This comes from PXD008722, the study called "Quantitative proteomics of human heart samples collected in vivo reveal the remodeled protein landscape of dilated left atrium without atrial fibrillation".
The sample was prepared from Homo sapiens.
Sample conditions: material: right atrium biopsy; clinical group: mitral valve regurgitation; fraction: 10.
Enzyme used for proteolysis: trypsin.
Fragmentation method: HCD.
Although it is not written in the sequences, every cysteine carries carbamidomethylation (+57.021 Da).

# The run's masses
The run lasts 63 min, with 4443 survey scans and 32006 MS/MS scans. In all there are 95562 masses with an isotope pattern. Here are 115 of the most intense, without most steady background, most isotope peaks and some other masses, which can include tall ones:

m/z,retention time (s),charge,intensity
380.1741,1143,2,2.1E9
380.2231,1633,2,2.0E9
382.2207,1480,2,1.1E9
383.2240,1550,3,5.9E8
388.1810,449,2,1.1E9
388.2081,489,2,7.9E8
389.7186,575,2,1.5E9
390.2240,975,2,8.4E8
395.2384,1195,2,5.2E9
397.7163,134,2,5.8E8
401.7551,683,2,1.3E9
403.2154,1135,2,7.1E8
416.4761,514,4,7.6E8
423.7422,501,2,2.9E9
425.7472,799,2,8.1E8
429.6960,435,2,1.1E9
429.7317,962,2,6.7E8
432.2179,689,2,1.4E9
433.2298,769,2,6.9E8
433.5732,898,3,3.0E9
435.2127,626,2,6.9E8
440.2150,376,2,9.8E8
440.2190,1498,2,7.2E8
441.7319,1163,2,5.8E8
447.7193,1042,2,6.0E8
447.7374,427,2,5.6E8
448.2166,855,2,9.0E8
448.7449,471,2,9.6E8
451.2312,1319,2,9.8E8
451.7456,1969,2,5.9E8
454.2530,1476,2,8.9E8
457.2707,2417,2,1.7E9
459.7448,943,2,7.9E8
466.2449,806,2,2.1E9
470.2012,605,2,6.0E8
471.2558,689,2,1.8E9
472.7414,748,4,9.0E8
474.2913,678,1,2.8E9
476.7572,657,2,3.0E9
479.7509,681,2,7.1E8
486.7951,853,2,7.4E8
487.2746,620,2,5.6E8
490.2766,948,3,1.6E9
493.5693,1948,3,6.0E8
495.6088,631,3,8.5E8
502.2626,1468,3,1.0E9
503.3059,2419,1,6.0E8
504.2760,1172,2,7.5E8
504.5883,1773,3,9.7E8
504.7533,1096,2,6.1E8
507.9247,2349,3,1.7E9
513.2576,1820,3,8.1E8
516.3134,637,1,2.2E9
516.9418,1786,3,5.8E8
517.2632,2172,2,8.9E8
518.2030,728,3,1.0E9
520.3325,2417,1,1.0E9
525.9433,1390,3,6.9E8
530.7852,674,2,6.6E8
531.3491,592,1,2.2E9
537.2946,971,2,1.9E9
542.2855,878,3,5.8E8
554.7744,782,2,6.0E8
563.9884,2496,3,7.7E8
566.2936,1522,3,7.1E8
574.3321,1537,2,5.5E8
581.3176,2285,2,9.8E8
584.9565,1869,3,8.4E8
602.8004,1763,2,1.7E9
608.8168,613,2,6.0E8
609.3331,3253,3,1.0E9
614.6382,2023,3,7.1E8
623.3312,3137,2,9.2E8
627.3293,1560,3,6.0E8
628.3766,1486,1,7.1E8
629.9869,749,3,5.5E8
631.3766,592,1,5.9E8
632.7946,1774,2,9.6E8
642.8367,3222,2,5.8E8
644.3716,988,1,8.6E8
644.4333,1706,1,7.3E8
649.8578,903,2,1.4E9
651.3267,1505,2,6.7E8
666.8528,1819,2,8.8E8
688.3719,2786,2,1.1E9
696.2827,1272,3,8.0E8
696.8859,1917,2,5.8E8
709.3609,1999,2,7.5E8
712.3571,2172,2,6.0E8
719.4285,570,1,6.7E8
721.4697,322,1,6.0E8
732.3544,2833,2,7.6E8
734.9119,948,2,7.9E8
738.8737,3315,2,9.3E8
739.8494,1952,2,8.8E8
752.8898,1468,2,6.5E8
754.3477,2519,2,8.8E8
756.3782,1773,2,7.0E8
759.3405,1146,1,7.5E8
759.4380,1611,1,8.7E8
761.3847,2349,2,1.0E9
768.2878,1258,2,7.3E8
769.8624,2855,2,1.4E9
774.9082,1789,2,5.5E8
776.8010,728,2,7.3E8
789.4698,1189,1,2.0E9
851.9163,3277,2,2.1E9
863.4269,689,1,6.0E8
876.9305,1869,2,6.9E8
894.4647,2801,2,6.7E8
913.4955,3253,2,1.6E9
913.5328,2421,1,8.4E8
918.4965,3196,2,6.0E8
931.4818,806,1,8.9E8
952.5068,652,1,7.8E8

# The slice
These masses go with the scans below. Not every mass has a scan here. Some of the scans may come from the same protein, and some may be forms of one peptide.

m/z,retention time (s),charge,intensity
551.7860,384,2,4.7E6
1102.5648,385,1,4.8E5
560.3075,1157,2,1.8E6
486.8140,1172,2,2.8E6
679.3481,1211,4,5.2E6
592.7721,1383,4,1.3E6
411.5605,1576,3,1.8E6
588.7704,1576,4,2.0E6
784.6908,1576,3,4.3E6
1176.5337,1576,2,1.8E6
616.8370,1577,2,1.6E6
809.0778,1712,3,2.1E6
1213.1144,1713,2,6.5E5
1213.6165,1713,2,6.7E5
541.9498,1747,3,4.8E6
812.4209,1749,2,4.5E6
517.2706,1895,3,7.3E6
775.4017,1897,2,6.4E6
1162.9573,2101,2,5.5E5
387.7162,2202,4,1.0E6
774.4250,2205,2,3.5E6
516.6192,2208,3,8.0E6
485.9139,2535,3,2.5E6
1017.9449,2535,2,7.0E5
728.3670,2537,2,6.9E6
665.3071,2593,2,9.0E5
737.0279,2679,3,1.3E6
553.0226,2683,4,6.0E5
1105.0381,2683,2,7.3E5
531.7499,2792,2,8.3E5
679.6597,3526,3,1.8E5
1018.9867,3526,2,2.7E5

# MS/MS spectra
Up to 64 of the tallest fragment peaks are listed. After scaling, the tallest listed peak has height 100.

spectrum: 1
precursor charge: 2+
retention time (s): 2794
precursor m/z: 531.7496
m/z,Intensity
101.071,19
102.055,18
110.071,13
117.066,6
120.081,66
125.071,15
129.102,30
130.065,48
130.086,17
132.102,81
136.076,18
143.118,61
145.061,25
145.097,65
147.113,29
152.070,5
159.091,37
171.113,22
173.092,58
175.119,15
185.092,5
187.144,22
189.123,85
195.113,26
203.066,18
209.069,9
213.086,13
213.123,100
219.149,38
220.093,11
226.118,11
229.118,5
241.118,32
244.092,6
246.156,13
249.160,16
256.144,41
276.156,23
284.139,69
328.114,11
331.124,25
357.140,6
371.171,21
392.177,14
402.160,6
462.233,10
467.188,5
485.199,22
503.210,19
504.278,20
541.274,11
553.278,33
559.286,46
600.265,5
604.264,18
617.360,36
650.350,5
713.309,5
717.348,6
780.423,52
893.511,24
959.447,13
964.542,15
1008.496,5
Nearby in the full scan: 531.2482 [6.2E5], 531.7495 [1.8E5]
Putative peptide: TASDQPWSGL selected as M+1 - very high, 99%
From: Isoform Short of Spectrin beta chain, non-erythrocytic 1 (SPTBN1, Q01082-2) (or a close relative)
Annotated peaks:
y2 189.123
y1 132.102
a2 145.097
b2 173.092
y5 559.286
immonium W 159.091
int SDQ 331.124
y3 276.156
b5-18 485.199
y2-18 171.113
int PWS 371.171
b5 503.210
immonium Q 101.071
y5-18 541.274
y4 462.233
int ASDQ 402.160
b4-18 357.140
b6 600.265

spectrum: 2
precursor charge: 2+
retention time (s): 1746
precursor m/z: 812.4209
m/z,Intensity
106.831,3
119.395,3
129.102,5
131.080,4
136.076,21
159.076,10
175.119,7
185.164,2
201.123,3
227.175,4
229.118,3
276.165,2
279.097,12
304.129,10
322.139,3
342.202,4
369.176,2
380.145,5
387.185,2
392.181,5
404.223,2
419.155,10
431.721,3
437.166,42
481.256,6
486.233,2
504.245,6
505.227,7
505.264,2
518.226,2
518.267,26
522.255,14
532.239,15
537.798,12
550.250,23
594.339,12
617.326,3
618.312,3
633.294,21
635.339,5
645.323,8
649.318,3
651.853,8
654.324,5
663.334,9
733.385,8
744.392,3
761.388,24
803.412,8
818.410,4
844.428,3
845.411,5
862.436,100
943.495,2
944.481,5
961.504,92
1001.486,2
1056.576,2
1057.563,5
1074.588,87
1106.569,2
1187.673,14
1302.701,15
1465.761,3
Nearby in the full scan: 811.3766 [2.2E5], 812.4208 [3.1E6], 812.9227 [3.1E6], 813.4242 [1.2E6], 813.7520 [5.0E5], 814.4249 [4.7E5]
Putative peptide: GTYDILVTKDNQTR - very high, 99%
From: cAMP-dependent protein kinase type II-alpha regulatory subunit (PRKAR2A, P13861)
Annotated peaks:
y7 862.436
y8 961.504
y9 1074.588
b4 437.166
y4 518.267
y6 761.388
b5 550.250
y5 633.294
immonium Y 136.076
b5-18 532.239
y11 1302.701
y10 1187.673
a5 522.255
int YD 279.097
y10^2+ 594.339
y9^2+ 537.798
b3-18 304.129
b2 159.076
b4-18 419.155
b6 663.334
b6-18 645.323
y12^2+ 733.385
y11^2+ 651.853
precursor-18^2+ 803.412
y1 175.119
y8^2+ 481.256
int YDI 392.181
y7-17 845.411
int TYD 380.145
a6 635.339
y9-17 1057.563
y8-17 944.481
int DIL 342.202
int IL 227.175
a2 131.080
int DI 229.118
b3 322.139
y7-18 844.428
y12 1465.761
y7^2+ 431.721
b7-18 744.392
int VT 201.123
b10 1106.569
y2 276.165
y3 404.223
y9-18 1056.576
int KDNQ 486.233
int YDIL 505.264
y8-18 943.495

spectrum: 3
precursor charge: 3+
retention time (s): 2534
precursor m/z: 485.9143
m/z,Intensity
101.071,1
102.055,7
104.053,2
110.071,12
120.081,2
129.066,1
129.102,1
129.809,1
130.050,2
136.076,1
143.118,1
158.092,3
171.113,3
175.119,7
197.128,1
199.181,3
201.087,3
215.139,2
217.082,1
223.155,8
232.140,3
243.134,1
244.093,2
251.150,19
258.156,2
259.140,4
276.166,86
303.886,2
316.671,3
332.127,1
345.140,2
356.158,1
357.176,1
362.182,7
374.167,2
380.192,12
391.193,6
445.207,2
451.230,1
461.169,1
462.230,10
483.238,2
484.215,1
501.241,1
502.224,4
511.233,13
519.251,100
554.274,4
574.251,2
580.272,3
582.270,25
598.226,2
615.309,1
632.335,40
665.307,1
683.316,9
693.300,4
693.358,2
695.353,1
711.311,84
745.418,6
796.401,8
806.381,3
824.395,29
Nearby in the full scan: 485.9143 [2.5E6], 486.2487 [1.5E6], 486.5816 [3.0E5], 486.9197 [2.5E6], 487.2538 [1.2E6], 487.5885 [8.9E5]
Putative peptide: HLEMAEILGADTR - very high, 99%
From: Hydroxyacid-oxoacid transhydrogenase, mitochondrial (ADHFE1, Q8IWW8)
Annotated peaks:
y5 519.251
y2 276.166
b6 711.311
y6 632.335
b7 824.395
b5 582.270
b2 251.150
b4 511.233
b3 380.192
immonium H 110.071
y4 462.230
a6 683.316
a7 796.401
a2 223.155
y1 175.119
immonium E 102.055
b3-18 362.182
y3 391.193
y7 745.418
b6-18 693.300
a5 554.274
y5-17 502.224
y2-17 259.140
y1-17 158.092
int LG 171.113
b7-18 806.381
y6^2+ 316.671
int AE 201.087
y3-17 374.167
a4 483.238
y4-17 445.207
int LE-28 215.139
int GAD 244.093
immonium M 104.053
y2-18 258.156
int GADT 345.140
int LE 243.134
int DT 217.082
int GA-28 101.071
int GA 129.066
int LGAD 357.176
int EMA 332.127
int LG-28 143.118
b6^2+ 356.158
y5-18 501.241
y6-17 615.309
int EMAE 461.169

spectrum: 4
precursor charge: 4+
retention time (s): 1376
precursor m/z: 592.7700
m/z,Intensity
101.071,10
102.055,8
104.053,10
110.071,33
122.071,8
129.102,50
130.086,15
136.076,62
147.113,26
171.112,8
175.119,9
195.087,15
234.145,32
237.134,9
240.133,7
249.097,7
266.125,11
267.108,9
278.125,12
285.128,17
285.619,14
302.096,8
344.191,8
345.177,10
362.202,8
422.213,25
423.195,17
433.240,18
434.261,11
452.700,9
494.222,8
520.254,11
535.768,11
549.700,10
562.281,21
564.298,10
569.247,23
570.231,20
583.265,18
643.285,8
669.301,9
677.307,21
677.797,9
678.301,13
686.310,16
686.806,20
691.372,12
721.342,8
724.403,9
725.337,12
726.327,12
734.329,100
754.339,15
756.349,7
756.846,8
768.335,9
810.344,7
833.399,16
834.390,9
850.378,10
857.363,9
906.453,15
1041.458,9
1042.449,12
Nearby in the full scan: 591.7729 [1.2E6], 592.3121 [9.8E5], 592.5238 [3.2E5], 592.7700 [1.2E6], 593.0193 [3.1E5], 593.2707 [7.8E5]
Putative peptide: HQ(+0.98)GVM(+15.99)VGMGQKDSYVGDEAQSK - high, 85%
From: Actin, alpha cardiac muscle 1 (ACTC1, P68032) (or a close relative)
Annotated peaks:
y7 734.329
immonium Y 136.076
y1-18 129.102
immonium H 110.071
y2 234.145
y1 147.113
y5 562.281
y6 677.307
b5 570.231
b13^2+ 686.806
y4 433.240
b4 423.195
y8 833.399
y1-17 130.086
b5^2+ 285.619
b13-18^2+ 13C 678.301
b7 726.327
b10 1042.449
immonium M 104.053
y3-17 345.177
immonium Q 101.071
y16^2+ 850.378
b8 857.363
b14^2+ 768.335
b13-18^2+ 677.797
b6 669.301
b2 267.108
int KDSY 494.222
int GDE 302.096
immonium E 102.055
b12^2+ 643.285
y3-18 344.191
y3 362.202
y14^2+ 13C 756.846
y14^2+ 756.349
b2-18 249.097

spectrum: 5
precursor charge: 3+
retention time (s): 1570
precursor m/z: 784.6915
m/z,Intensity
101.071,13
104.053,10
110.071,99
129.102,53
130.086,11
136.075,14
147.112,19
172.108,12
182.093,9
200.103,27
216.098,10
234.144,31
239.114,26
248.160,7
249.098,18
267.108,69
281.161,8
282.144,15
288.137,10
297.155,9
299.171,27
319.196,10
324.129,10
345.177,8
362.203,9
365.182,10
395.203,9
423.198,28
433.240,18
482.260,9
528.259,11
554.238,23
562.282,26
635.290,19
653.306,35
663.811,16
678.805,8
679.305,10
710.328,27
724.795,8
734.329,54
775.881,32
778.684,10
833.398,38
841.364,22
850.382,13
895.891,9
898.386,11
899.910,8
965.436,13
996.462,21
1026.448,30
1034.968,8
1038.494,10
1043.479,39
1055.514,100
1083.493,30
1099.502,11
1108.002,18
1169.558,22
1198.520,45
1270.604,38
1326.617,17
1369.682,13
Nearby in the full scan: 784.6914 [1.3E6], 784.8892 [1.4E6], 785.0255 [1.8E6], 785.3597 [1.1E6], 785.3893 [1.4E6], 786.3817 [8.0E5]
Relative to scan 4, this peptide measures about 16.00 Da lighter. Recurring here: scan 4's y1, y2, y3, y4, y5, y7, y8 and y16^2+. Moved by the same mass: scan 4's b5 to 554.238, b6 to 653.306, b7 to 710.328, b8 to 841.364, b10 to 1026.448.
Putative peptide: HQ(+0.98)GVMVGMGQKDSYVGDEAQSK - very high, 99%
From: Actin, alpha cardiac muscle 1 (ACTC1, P68032) (or a close relative)
Annotated peaks:
immonium H 110.071
b2 267.108
y7 734.329
y1-18 129.102
y11 1198.520
y20^2+ 1043.479
y8 833.398
b6 653.306
y2 234.144
y10 1083.493
b10 1026.448
b4 423.198
b7 710.328
int AQ 200.103
a2 239.114
y5 562.282
b5 554.238
b8 841.364
y9 996.462
b12^2+ 635.290
y1 147.112
b2-18 249.098
y4 433.240
y21^2+ 1108.002
y12 1326.617
y12^2+ 663.811
immonium Y 136.075
y16^2+ 850.382
immonium Q 101.071
y18^2+ 965.436
int AQ-28 172.108
b9 898.386
y1-17 130.086
b3 324.129
int QS 216.098
immonium M 104.053
int GVM 288.137
b13^2+ 13C 679.305
precursor-18^3+ 778.684
y3 362.203
b17^2+ 895.891
a4 395.203
y17^2+ 899.910
b13^2+ 678.805
y3-17 345.177
y20-17^2+ 1034.968

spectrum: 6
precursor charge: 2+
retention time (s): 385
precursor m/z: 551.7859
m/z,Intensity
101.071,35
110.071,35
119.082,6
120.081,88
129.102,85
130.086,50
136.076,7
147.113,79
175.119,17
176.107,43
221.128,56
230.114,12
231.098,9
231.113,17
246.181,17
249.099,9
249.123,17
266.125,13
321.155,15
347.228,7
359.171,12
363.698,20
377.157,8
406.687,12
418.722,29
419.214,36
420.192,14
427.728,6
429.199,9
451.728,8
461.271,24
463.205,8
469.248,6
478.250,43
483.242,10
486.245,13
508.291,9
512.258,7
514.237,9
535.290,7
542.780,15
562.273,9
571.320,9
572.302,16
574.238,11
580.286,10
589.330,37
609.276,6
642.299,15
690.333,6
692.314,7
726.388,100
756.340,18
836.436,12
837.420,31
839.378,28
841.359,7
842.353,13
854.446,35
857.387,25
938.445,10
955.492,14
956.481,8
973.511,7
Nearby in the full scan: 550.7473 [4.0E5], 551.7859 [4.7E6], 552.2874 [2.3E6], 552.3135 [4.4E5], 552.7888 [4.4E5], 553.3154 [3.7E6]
Putative peptide: FTQHQNTVK - very high, 99%
From: Golgin subfamily A member 4 (GOLGA4, Q13439)
Annotated peaks:
y6 726.388
immonium F 120.081
y1-18 129.102
y1 147.113
a2 221.128
y1-17 130.086
y8^2+ 478.250
y5 589.330
y7-17^2+ 419.214
y7 854.446
immonium Q 101.071
immonium H 110.071
y7-17 837.420
y7-18^2+ 418.722
b7-18 839.378
b7 857.387
y4 461.271
y6^2+ 363.698
b6 756.340
b2 249.123
y2 246.181
b2-18 231.113
y5-17 572.302
b5 642.299
precursor-18^2+ 542.780
b7-18^2+ 420.192
y8 955.492
int QH 266.125
a4 486.245
y7-18 836.436
int TQ 230.114
b3-18 359.171
b8-18 938.445
b7^2+ 429.199
b4 514.237
y5-18 571.320
y3 347.228
y7^2+ 427.728
y8-18^2+ 469.248

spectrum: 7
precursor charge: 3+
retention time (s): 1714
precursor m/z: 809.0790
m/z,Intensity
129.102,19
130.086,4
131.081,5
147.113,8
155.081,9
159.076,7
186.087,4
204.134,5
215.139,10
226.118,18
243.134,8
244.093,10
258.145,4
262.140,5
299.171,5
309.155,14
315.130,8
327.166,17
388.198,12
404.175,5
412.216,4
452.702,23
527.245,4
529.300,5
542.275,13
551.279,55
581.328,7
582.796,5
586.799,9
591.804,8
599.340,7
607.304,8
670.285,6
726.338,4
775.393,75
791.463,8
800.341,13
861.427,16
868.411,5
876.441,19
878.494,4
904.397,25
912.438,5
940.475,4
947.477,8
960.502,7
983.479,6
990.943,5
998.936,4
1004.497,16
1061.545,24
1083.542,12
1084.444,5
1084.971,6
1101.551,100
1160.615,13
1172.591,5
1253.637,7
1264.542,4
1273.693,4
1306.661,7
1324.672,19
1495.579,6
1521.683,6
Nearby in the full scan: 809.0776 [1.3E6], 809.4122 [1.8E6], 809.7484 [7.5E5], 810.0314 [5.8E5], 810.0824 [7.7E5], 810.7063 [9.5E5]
Putative peptide: ELVKEPLSNDGAAPGATPASGSAASK - high, 90%
From: Vacuolar protein sorting-associated protein 11 homolog (VPS11, Q9H270)
Annotated peaks:
y13 1101.551
y9 775.393
y13^2+ 551.279
y10 876.441
b13 1324.672
y1-18 129.102
int APG 226.118
int PGAT 327.166
y12 1004.497
y13-18^2+ 542.275
y9^2+ 388.198
y13-18 1083.542
int DGA 244.093
a2 215.139
y14^2+ 586.799
int PG 155.081
b7-18 791.463
y11 947.477
int DGAA 315.130
b2 243.134
y1 147.113
y7 607.304
b11^2+ 591.804
b5-18 581.328
b5 599.340
b12 1253.637
int AS 159.076
b13-18 1306.661
b11-18^2+ 582.796
y14 1172.591
int AS-28 131.081
int KE 258.145
y1-17 130.086
int PLSN 412.216
b8-18 878.494
int PLSND 527.245

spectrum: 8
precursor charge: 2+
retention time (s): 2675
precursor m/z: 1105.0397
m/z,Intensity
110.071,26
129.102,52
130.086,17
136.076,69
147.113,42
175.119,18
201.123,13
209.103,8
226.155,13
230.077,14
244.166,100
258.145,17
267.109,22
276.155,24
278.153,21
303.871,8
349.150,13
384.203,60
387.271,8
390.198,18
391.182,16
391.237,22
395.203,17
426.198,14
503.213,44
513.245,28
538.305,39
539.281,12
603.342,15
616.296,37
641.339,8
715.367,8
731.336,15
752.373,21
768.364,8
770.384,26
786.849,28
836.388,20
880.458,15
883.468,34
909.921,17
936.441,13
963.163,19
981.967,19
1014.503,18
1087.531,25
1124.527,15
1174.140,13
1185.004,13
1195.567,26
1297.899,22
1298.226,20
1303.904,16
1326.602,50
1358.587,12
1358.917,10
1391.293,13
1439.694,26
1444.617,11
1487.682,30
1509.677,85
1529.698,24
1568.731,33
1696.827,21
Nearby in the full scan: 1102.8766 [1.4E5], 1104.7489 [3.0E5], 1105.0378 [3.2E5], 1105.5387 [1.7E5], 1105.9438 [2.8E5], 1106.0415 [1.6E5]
Putative peptide: FVHEKEIMAEDDQVFLMK - very high, 99%
From: Cytoplasmic dynein 1 light intermediate chain 1 (DYNC1LI1, Q9Y6G9)
Annotated peaks:
b3 384.203
y1-18 129.102
y11 1326.602
y1 147.113
y4 538.305
b7 883.468
y13 1568.731
b4 513.245
b13^2+ 786.849
y12 1439.694
y10 1195.567
b6 770.384
immonium H 110.071
int HE 267.109
y3 391.237
y14 1696.827
b6-18 752.373
y2 278.153
b14^2+ 836.388
y16^2+ 981.967
b8 1014.503
int HEK 395.203
int EK 258.145
b15^2+ 909.921
y1-17 130.086
y9 1124.527
y7 880.458
b5 641.339

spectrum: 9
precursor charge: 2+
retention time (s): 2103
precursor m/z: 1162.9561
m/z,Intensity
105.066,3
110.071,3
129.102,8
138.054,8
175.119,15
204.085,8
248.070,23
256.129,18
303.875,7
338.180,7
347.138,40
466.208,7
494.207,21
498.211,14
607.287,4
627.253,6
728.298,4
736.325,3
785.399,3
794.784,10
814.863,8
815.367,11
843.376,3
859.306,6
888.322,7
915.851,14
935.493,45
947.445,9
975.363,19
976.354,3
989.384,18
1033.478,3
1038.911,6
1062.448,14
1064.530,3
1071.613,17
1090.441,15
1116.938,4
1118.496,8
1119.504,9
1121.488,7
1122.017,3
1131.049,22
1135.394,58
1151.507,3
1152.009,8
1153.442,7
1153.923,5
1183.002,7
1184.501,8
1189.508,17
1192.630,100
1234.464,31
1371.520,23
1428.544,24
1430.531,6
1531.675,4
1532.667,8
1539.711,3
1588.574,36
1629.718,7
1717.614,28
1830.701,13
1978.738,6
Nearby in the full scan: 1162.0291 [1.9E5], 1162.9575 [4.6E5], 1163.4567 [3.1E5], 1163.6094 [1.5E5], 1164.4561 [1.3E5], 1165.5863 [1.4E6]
Putative peptide: SCVFLECGHVCSCTECYR selected as M+1 - very high, 99%
From: Mitochondrial ubiquitin ligase activator of NFKB 1 (MUL1, Q969V5)
Annotated peaks:
y8 1135.394
b3 347.138
y12 1588.574
y9 1234.464
y13 1717.614
y11 1428.544
b2 248.070
y10 1371.520
b4 494.207
y7 975.363
y15^2+ 989.384
b10 1189.508
y1 175.119
b9 1090.441
a9 1062.448
y3 498.211
y14^2+ 915.851
y14 1830.701
y12^2+ 794.784
y6 888.322
a4 466.208
precursor-18^2+ 1153.442
y2 338.180
y13^2+ 859.306
y16^2+ 1038.911
y4 627.253
precursor-17^2+ 1153.923
b5 607.287
y5 728.298
b6 736.325
immonium H 110.071

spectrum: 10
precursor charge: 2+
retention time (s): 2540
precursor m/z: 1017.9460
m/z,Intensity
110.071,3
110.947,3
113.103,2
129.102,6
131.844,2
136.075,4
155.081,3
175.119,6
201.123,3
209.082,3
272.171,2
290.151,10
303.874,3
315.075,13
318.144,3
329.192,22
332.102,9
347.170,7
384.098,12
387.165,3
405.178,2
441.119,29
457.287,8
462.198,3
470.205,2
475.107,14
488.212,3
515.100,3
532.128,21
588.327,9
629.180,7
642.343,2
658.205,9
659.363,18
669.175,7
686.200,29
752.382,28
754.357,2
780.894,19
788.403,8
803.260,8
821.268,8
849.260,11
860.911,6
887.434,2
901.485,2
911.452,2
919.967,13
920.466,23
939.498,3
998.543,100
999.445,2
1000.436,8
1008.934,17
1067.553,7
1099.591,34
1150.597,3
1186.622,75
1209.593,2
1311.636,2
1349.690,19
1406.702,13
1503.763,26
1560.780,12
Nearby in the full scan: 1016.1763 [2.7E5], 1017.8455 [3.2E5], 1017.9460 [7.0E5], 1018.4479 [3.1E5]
Putative peptide: CGN(-17.03)CGPGYSTPLEAMKGPR - moderate, 75%
From: Methanethiol oxidase (SELENBP1, Q13228), if the peptide is right
Annotated peaks:
y9 998.543
y11 1186.622
y10 1099.591
b7 686.200
y14^2+ 752.382
y14 1503.763
y3 329.192
b5 532.128
y12 1349.690
y15^2+ 780.894
y6 659.363
precursor-18^2+ 1008.934
b4 475.107
y13 1406.702
b3 315.075
y15 1560.780
b8 849.260
a7 658.205
y5 588.327
y4 457.287
y7 788.403
a8 821.268
b6 629.180
b7-17 669.175
y1 175.119
y16^2+ 860.911
immonium Y 136.075
int PGY 318.144
int GP 155.081
b5-17 515.100
y6-17 642.343
y2 272.171
y8 901.485
int PGYS 405.178

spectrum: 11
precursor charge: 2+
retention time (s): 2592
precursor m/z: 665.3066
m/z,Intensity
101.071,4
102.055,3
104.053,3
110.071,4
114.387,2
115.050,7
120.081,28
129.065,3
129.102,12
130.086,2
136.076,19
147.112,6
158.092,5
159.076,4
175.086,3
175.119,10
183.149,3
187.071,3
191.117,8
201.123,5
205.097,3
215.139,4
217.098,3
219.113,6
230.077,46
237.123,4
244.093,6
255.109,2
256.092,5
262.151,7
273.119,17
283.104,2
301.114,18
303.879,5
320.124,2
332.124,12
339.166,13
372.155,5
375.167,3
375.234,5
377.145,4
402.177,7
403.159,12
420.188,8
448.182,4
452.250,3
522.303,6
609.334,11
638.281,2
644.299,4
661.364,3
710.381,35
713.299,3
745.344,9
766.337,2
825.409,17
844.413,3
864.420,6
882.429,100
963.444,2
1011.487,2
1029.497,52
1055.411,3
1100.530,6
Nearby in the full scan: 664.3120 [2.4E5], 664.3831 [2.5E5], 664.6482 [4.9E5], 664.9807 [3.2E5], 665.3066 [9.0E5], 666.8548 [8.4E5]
Putative peptide: GGDAFGDTSFLSR - very high, 99%
From: Cdc42 effector protein 5 (CDC42EP5, Q6NZY7)
Annotated peaks:
y8 882.429
y9 1029.497
b3 230.077
y6 710.381
immonium F 120.081
b4 301.114
a4 273.119
y7 825.409
y5 609.334
y1 175.119
a5 420.188
int AF-28 191.117
b2 115.050
y2 262.151
y8-18 864.420
y4 522.303
y10 1100.530
int GDA 244.093
int AF 219.113
int LS 201.123
y1-17 158.092
y3 375.234
b5 448.182
int DA-28 159.076
int FG 205.097
int DA 187.071
b4-18 283.104
int FGD 320.124
y9-18 1011.487

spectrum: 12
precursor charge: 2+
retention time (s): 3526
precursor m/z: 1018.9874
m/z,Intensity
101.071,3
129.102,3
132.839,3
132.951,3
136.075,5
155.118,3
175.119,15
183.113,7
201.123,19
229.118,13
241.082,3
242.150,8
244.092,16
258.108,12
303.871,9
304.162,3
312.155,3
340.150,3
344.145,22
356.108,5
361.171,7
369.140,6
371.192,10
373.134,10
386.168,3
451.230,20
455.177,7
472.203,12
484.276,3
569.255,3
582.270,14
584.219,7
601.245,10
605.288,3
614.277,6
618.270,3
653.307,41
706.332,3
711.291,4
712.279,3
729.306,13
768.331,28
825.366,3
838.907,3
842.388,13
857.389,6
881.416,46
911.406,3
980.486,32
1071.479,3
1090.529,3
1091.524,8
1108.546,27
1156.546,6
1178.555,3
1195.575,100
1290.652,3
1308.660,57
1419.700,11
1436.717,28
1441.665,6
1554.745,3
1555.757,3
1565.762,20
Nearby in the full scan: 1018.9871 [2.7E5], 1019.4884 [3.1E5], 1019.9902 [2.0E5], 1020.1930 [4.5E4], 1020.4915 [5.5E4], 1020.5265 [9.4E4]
Putative peptide: N(+0.98)LDQEQLSQVLDAMFER - very high, 98%
From: cAMP-dependent protein kinase type II-alpha regulatory subunit (PRKAR2A, P13861)
Annotated peaks:
y10 1195.575
y11 1308.660
y7 881.416
y5 653.307
y8 980.486
y12 1436.717
y6 768.331
y9 1108.546
b3 344.145
y13 1565.762
y3 451.230
a2 201.123
int DQ 244.092
y1 175.119
y4 582.270
b7 842.388
b6 729.306
b2 229.118
b4 472.203
int QE 258.108
y12-17 1419.700
b5 601.245
int DQE 373.134
int EQL 371.192
int QL 242.150
y9-17 1091.524
b4-17 455.177
b5-17 584.219
b10 1156.546
b6-18 711.291
y2 304.162
immonium Q 101.071
b8-18 911.406
int QEQ 386.168
b6-17 712.279
b7-17 825.366
y14-17^2+ 838.907
y11-18 1290.652
y10-17 1178.555
y9-18 1090.529

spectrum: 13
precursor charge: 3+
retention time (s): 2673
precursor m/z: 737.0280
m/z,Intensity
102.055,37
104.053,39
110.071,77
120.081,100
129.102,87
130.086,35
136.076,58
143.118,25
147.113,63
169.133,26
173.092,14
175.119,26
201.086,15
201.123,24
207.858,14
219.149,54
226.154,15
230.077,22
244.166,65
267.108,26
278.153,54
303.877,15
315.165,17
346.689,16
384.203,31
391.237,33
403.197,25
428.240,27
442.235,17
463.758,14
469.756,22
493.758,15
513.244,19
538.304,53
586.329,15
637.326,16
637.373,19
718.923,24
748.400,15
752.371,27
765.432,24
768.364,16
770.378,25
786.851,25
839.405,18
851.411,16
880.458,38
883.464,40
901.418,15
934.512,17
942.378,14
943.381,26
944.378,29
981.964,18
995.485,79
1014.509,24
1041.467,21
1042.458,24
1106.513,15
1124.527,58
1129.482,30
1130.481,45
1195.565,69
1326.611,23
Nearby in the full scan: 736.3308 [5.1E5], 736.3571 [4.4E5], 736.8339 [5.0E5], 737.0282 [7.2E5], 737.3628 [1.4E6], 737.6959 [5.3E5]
The same neutral mass as scan 8, at another charge and at about the same time. The peaks in common include that scan's y2, y3, y4, y7, y9, y10, y11 and y16^2+.
Putative peptide: FVHEKEIMAEDDQVFLMK - very high, 99%
From: Cytoplasmic dynein 1 light intermediate chain 1 (DYNC1LI1, Q9Y6G9)
Annotated peaks:
immonium F 120.081
y1-18 129.102
y8 995.485
immonium H 110.071
y10 1195.565
y1 147.113
y9 1124.527
a2 219.149
y2 278.153
y4 538.304
b7 883.464
immonium M 104.053
y7 880.458
immonium E 102.055
y1-17 130.086
y3 391.237
b3 384.203
b6-18 752.371
int HE 267.108
b13^2+ 786.851
b6 770.378
y6 765.432
b8 1014.509
y11 1326.611
y5 637.373
b4 513.244
y16^2+ 981.964
b7^2+ 442.235
y9-18 1106.513
y6-17 748.400
int AE 201.086
int AE-28 173.092

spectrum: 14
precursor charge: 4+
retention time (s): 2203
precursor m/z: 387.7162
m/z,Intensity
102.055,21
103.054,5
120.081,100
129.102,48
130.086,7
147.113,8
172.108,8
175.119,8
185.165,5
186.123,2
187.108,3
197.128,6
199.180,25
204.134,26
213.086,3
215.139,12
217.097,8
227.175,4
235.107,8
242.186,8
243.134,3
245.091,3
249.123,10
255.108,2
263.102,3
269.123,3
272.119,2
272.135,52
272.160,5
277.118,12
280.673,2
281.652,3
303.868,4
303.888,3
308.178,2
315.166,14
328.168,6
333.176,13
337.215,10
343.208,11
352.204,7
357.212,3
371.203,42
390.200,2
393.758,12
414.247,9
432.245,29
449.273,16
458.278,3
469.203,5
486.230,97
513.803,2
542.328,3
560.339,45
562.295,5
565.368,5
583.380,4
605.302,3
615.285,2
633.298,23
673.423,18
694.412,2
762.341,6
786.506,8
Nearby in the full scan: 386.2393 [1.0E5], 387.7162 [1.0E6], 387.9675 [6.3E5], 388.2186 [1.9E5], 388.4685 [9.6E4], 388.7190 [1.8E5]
Putative peptide: RDVDFELIKVEGK - very high, 99%
From: T-complex protein 1 subunit epsilon (CCT5, P48643)
Annotated peaks:
immonium F 120.081
b4 486.230
b2 272.135
y1-18 129.102
y5 560.339
b3 371.203
y4 432.245
y2 204.134
int LI-28 199.180
b5 633.298
immonium E 102.055
y6 673.423
y8-18^2+ 449.273
y3-18 315.166
y3 333.176
int EL-28 215.139
int FE 277.118
y7^2+ 393.758
a3 343.208
int FE-28 249.123
y6^2+ 337.215
int IK 242.186
y1 147.113
b4-17^2+ 235.107
y7 786.506
y1-17 130.086
b6 762.341
y5-17^2+ 272.160
b4-17 469.203
int LI 227.175
int DF 263.102
y8^2+ 458.278
int EL 243.134
a5 605.302
y2-17 187.108
int KVE 357.212
y5-18 542.328
y2-18 186.123
b2-17 255.108
y5^2+ 280.673
int FEL 390.200
b5-18 615.285

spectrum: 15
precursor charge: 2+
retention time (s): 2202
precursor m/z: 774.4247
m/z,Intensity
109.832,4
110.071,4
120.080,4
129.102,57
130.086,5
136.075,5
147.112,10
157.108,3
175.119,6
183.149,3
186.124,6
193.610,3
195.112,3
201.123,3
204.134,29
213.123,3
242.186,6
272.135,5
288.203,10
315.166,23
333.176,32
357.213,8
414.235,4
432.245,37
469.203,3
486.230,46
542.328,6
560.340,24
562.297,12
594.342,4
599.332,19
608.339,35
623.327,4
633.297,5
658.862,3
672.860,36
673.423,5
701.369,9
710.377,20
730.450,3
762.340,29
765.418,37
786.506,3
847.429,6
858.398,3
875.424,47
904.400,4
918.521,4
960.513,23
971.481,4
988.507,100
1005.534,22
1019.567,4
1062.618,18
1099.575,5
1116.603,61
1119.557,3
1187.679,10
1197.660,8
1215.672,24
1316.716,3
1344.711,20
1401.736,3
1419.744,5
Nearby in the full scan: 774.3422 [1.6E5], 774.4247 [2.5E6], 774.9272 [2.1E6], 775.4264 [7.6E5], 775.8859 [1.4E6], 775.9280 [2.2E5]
The same neutral mass as scan 14, in a different charge state and at about the same time. The peaks in common include that scan's b6, y1, y2, y3, y4, y5, y6 and y7.
Putative peptide: RDVDFELIKVEGK - very high, 99%
From: T-complex protein 1 subunit epsilon (CCT5, P48643)
Annotated peaks:
b8 988.507
b9 1116.603
y1-18 129.102
b7 875.424
b4 486.230
precursor-18^2+ 765.418
y4 432.245
b11^2+ 672.860
b10^2+ 608.339
y3 333.176
b6 762.340
y2 204.134
b10 1215.672
y5 560.340
a8 960.513
y3-18 315.166
b11 1344.711
b10-18^2+ 599.332
y9 1062.618
a10 1187.679
y1 147.112
b12^2+ 701.369
b10-18 1197.660
int KVE 357.213
y5-18 542.328
int IK 242.186
y2-18 186.124
a7 847.429
y6 673.423
b2 272.135
b5 633.297
b9-17 1099.575
y1-17 130.086
b8-17 971.481
y4-18 414.235
immonium F 120.080
b7-17 858.398
y7 786.506
b4-17 469.203
a11 1316.716
b12 1401.736

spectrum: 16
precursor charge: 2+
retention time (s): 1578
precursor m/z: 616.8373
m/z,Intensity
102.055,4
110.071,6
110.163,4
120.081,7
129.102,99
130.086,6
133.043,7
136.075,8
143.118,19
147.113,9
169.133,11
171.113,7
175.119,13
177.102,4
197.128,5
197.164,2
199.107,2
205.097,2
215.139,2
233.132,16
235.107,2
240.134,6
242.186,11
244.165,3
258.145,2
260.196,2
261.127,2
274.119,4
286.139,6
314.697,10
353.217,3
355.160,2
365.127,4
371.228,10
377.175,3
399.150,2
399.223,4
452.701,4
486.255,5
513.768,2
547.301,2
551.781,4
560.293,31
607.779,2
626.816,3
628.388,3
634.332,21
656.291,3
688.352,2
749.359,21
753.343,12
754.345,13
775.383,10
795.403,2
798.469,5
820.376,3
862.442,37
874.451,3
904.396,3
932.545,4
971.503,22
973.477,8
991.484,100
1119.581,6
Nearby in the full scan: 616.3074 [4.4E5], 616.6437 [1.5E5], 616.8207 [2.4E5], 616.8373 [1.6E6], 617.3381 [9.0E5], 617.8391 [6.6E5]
Putative peptide: IKELDSCLVR - very high, 99%
From: Golgin subfamily A member 4 (GOLGA4, Q13439)
Annotated peaks:
y8 991.484
y7 862.442
y9^2+ 560.293
y6 749.359
y5 634.332
y1 175.119
b2 242.186
b3 371.228
y8-18 973.477
immonium C(cam) 133.043
y9 1119.581
int KE-18 240.134
int KELD 486.255
int CL 274.119
y9-17^2+ 551.781
immonium E 102.055
b3-18 353.217
y4 547.301
int KE 258.145

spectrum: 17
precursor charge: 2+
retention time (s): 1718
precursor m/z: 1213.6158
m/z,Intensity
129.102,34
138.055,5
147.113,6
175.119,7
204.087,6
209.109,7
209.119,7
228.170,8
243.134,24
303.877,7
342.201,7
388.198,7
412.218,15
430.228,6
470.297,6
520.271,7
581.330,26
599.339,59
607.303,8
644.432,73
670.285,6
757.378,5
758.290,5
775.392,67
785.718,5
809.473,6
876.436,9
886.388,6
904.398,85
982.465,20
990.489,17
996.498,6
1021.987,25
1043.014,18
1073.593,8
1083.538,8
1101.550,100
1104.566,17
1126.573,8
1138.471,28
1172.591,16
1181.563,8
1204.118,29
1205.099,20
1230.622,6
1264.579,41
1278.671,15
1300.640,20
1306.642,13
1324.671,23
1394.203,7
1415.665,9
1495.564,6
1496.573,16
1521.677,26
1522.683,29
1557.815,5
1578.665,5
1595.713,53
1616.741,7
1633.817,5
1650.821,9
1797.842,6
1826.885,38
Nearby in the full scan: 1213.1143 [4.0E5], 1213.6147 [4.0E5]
Putative peptide: ELVKEPLSNDGAAPGATPASGSAASK selected as M+1 - very high, 99%
From: Vacuolar protein sorting-associated protein 11 homolog (VPS11, Q9H270)
Annotated peaks:
y13 1101.550
y9 775.392
b5 599.339
y21 1826.885
y1-18 129.102
precursor-18^2+ 1204.118
b5-18 581.330
b2 243.134
b13 1324.671
y16 1300.640
y14 1172.591
int PLSN 412.218
y10 876.436
b17 1650.821
y17 1415.665
int VK 228.170
y13-18 1083.538
y7 607.303
y6 520.271
y19 1616.741
b3 342.201
y1 147.113
b4 470.297
b7 809.473
b17-17 1633.817
y9-18 757.378

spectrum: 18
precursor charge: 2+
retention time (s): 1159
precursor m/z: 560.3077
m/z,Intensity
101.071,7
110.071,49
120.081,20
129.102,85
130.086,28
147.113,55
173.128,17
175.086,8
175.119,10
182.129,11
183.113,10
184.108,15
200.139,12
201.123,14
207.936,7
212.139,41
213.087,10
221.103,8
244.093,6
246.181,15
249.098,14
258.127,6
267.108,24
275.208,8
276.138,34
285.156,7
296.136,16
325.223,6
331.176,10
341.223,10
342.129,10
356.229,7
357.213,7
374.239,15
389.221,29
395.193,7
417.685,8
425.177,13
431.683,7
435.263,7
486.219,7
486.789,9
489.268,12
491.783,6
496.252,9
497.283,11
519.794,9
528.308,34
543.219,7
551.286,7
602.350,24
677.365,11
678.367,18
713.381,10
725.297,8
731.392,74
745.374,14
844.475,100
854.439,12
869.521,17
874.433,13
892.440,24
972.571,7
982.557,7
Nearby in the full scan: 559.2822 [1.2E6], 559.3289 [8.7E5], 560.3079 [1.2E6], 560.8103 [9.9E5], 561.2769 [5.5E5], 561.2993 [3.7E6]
Putative peptide: M(+15.99)KIELDQVK - very high, 99%
From: Coiled-coil domain-containing protein 90B, mitochondrial (CCDC90B, Q9GZT6)
Annotated peaks:
y7 844.475
y1-18 129.102
y6 731.392
y1 147.113
b2-64 212.139
b2 276.138
precursor-64^2+ 528.308
b3 389.221
y1-17 130.086
y5 602.350
y2 246.181
y3 374.239
b7 874.433
y4 489.268
y6-18 713.381
y8^2+ 486.789
int ELDQ 486.219
immonium Q 101.071
y3-17 357.213
y3-18 356.229
y8 972.571
b2-18 258.127
b3-64 325.223

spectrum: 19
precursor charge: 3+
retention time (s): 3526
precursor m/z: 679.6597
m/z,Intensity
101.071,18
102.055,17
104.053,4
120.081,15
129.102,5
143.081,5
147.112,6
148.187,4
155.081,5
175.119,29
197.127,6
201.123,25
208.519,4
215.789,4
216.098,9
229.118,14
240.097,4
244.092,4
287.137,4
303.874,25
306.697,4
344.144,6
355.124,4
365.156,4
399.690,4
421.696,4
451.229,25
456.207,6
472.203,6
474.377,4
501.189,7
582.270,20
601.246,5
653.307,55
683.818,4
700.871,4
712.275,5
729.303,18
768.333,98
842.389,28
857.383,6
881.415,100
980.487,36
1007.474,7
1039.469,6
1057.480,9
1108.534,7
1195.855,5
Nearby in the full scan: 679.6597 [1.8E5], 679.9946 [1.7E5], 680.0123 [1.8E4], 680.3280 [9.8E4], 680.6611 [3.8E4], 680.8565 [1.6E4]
The same neutral mass as scan 12, in a different charge state and at about the same time. Shared peaks include scan 12's y1, y3, y4, y5, y6, y7, y8 and y9.
Putative peptide: N(+0.98)LDQEQLSQVLDAMFER - very high, 98%
From: cAMP-dependent protein kinase type II-alpha regulatory subunit (PRKAR2A, P13861)
Annotated peaks:
y7 881.415
y6 768.333
y5 653.307
y8 980.487
y1 175.119
b7 842.389
y3 451.229
a2 201.123
y4 582.270
immonium Q 101.071
b6 729.303
immonium E 102.055
immonium F 120.081
b2 229.118
int SQ 216.098
b9 1057.480
y9 1108.534
b9-18 1039.469
b3 344.144
b4 472.203
b5 601.246
b6-17 712.275
int DQ 244.092
y2-17 287.137
immonium M 104.053

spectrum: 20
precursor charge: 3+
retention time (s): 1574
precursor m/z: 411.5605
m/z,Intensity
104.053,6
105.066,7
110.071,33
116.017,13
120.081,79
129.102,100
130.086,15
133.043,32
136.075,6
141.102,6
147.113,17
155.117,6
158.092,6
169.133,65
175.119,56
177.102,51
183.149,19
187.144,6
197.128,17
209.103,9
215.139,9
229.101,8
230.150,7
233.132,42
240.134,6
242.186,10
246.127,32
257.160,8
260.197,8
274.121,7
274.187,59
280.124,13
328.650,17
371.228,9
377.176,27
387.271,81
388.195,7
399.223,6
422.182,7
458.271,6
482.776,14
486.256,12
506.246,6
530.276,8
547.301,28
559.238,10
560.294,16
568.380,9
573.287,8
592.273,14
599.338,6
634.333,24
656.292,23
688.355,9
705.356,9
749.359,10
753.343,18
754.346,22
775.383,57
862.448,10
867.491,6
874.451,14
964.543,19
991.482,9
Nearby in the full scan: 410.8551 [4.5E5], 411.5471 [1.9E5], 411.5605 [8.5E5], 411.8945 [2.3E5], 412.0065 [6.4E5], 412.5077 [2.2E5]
The same neutral mass as scan 16, at another charge and at about the same time. The peaks in common include that scan's b3, y1, y4, y5, y6, y7, y8 and y9^2+.
Putative peptide: IKELDSCLVR - very high, 99%
From: Golgin subfamily A member 4 (GOLGA4, Q13439)
Annotated peaks:
y3 387.271
y2 274.187
y1 175.119
immonium C(cam) 133.043
y4 547.301
y5 634.333
y9^2+ 560.294
int KELD 486.256
b2 242.186
y7 862.448
y6 749.359
y8 991.482
b3 371.228
y2-17 257.160
y4-17 530.276
y1-17 158.092
b5 599.338
Probable co-eluting peptide: GFCLPPHCSR, charge 3, m/z 410.86; its peaks: y3 422.182, y4 559.238, y5 656.292, y6 753.343

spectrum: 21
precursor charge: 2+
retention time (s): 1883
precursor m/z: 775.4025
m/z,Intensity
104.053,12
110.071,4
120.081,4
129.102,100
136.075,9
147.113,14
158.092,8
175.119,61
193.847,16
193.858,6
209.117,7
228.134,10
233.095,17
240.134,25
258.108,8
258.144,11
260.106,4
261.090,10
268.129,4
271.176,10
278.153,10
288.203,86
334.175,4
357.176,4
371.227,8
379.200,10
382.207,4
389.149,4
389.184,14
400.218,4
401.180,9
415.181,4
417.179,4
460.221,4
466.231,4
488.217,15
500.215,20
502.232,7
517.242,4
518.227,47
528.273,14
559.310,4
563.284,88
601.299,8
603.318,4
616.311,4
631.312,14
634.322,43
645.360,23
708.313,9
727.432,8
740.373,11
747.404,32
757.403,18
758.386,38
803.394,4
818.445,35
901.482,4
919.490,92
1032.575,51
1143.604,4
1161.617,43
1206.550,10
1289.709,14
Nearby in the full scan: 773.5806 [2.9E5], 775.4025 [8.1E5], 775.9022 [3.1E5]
Putative peptide: MQ(+0.98)KEITALAPSTMK - very high, 98%
From: Actin, alpha cardiac muscle 1 (ACTC1, P68032) (or a close relative)
Annotated peaks:
y1-18 129.102
y9 919.490
y5 563.284
y10 1032.575
b4 518.227
y11 1161.617
y6 634.322
y8 818.445
y7 747.404
y12^2+ 645.360
b4-18 500.215
a2 233.095
b5 631.312
y12 1289.709
b3 389.184
y1 147.113
immonium M 104.053
int Q(+0.98)K 258.144
y2 278.153
b2 261.090
y3 379.200
int KEI 371.227
b7 803.394
y11-18 1143.604
y6-18 616.311
int PSTM 417.179
y4 466.231
int APST 357.176
a5 603.318
y9-18 901.482

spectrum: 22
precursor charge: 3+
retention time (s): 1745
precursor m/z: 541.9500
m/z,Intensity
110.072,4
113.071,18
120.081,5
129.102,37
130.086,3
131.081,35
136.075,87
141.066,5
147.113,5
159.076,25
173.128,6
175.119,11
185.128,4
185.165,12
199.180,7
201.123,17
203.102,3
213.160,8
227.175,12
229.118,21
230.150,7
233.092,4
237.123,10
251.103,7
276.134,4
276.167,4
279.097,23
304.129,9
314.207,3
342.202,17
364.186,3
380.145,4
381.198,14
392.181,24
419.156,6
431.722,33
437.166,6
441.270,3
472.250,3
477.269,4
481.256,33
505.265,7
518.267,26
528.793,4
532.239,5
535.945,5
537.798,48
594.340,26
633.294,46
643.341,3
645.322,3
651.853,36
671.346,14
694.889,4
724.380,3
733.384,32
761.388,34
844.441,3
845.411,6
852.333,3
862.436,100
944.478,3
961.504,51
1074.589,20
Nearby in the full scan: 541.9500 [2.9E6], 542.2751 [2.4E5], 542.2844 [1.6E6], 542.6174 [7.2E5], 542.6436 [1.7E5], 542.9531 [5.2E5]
Same neutral mass as scan 2, in a different charge state and at about the same time. Recurring here: that scan's y7^2+, y8, y8^2+, y9, y9^2+, y10^2+, y11^2+ and y12^2+.
Putative peptide: GTYDILVTKDNQTR - very high, 99%
From: cAMP-dependent protein kinase type II-alpha regulatory subunit (PRKAR2A, P13861)
Annotated peaks:
y7 862.436
immonium Y 136.075
y8 961.504
y9^2+ 537.798
y5 633.294
y11^2+ 651.853
a2 131.081
y6 761.388
y8^2+ 481.256
y7^2+ 431.722
y12^2+ 733.384
y10^2+ 594.340
y4 518.267
b2 159.076
int YDI 392.181
int YD 279.097
int DI 229.118
y9 1074.589
int VT 201.123
int DIL 342.202
y6^2+ 381.198
int LV-28 185.165
int IL 227.175
y1 175.119
b3-18 304.129
int LV 213.160
int YDIL 505.265
int IL-28 199.180
int TK 230.150
int YD-28 251.103
y7-17 845.411
b4-18 419.156
b4 437.166
int VT-28 173.128
precursor-18^3+ 535.945
b5-18 532.239
b2-18 141.066
y9-18^2+ 528.793
int TYD 380.145
y2 276.167
int DILV 441.270
y11-17^2+ 643.341
b6-18 645.322
y12-18^2+ 724.380
y8-17 944.478
int LVT 314.207
y8-18^2+ 472.250

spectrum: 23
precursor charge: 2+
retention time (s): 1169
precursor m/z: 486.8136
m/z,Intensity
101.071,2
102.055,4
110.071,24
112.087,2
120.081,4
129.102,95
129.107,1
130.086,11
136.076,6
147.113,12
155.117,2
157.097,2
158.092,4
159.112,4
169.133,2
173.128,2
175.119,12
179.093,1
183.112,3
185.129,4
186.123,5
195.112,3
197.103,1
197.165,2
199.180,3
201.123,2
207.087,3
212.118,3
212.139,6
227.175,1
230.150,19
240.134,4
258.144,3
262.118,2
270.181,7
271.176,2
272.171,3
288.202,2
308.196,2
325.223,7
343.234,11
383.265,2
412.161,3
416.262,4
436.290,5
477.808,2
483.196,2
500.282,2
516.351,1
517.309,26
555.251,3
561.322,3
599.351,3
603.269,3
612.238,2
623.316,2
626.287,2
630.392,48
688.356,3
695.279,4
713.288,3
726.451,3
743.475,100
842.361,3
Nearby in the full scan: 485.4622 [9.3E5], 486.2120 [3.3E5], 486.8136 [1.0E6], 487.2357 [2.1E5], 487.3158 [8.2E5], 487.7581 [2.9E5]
Putative peptide: TKLITQLR - very high, 99%
From: Golgin subfamily A member 4 (GOLGA4, Q13439)
Annotated peaks:
y6 743.475
y5 630.392
y4 517.309
b2 230.150
y1 175.119
b3 343.234
b3-18 325.223
b5-18^2+ 270.181
b2-18 212.139
y7^2+ 436.290
y3 416.262
y1-17 158.092
int LI-28 199.180
y6-17 726.451
y2-17 271.176
y2 288.202
immonium Q 101.071
y4-17 500.282
immonium R-17 112.087
precursor-18^2+ 477.808
int LI 227.175

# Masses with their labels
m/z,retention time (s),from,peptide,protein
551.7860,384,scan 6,FTQHQNTVK,GOLGA4
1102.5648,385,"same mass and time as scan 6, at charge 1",FTQHQNTVK,GOLGA4
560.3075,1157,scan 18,M(+15.99)KIELDQVK,CCDC90B
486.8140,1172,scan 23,TKLITQLR,GOLGA4
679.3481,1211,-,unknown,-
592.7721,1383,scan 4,HQ(+0.98)GVM(+15.99)VGMGQKDSYVGDEAQSK,ACTC1 (or a close relative)
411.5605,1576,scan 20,IKELDSCLVR,GOLGA4
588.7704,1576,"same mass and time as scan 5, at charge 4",HQ(+0.98)GVMVGMGQKDSYVGDEAQSK,ACTC1 (or a close relative)
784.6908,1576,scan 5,HQ(+0.98)GVMVGMGQKDSYVGDEAQSK,ACTC1 (or a close relative)
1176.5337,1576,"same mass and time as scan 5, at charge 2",HQ(+0.98)GVMVGMGQKDSYVGDEAQSK,ACTC1 (or a close relative)
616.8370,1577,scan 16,IKELDSCLVR,GOLGA4
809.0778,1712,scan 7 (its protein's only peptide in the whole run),ELVKEPLSNDGAAPGATPASGSAASK,VPS11 (rests on one peptide)
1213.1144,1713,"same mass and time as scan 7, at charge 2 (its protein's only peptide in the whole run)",ELVKEPLSNDGAAPGATPASGSAASK,VPS11 (rests on one peptide)
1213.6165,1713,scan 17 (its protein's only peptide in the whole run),ELVKEPLSNDGAAPGATPASGSAASK selected as M+1,VPS11 (rests on one peptide)
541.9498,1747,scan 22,GTYDILVTKDNQTR,PRKAR2A
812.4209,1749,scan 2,GTYDILVTKDNQTR,PRKAR2A
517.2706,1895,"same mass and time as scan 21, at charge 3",MQ(+0.98)KEITALAPSTMK,ACTC1 (or a close relative)
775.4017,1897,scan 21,MQ(+0.98)KEITALAPSTMK,ACTC1 (or a close relative)
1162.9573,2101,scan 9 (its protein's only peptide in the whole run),SCVFLECGHVCSCTECYR selected as M+1,MUL1 (rests on one peptide)
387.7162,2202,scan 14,RDVDFELIKVEGK,CCT5
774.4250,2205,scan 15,RDVDFELIKVEGK,CCT5
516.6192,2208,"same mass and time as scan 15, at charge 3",RDVDFELIKVEGK,CCT5
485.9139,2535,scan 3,HLEMAEILGADTR,ADHFE1
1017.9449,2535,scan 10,CGN(-17.03)CGPGYSTPLEAMKGPR (uncertain),"SELENBP1, if the peptide is right"
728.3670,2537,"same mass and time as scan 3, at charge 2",HLEMAEILGADTR,ADHFE1
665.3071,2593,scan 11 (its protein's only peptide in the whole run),GGDAFGDTSFLSR,CDC42EP5 (rests on one peptide)
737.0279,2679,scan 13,FVHEKEIMAEDDQVFLMK,DYNC1LI1
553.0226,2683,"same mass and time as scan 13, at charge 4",FVHEKEIMAEDDQVFLMK,DYNC1LI1
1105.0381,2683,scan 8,FVHEKEIMAEDDQVFLMK,DYNC1LI1
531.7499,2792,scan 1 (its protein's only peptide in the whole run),TASDQPWSGL selected as M+1,SPTBN1 (or a close relative) (rests on one peptide)
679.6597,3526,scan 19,N(+0.98)LDQEQLSQVLDAMFER,PRKAR2A
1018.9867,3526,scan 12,N(+0.98)LDQEQLSQVLDAMFER,PRKAR2A

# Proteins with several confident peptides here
- Scans 2, 12, 19 and 22: 2 peptides of cAMP-dependent protein kinase type II-alpha regulatory subunit (PRKAR2A, P13861). These scans cover residues 142-158 and 182-195 of its 404 residues.
- Scans 4, 5 and 21: 2 peptides of Actin, alpha cardiac muscle 1 (ACTC1, P68032). These scans cover residues 42-63 and 315-328 of its 377 residues. Each could also come from a close relative.
- Scans 6, 16, 20 and 23: 3 peptides of Golgin subfamily A member 4 (GOLGA4, Q13439). These scans cover residues 342-349, 1453-1461 and 1856-1865 of its 2230 residues.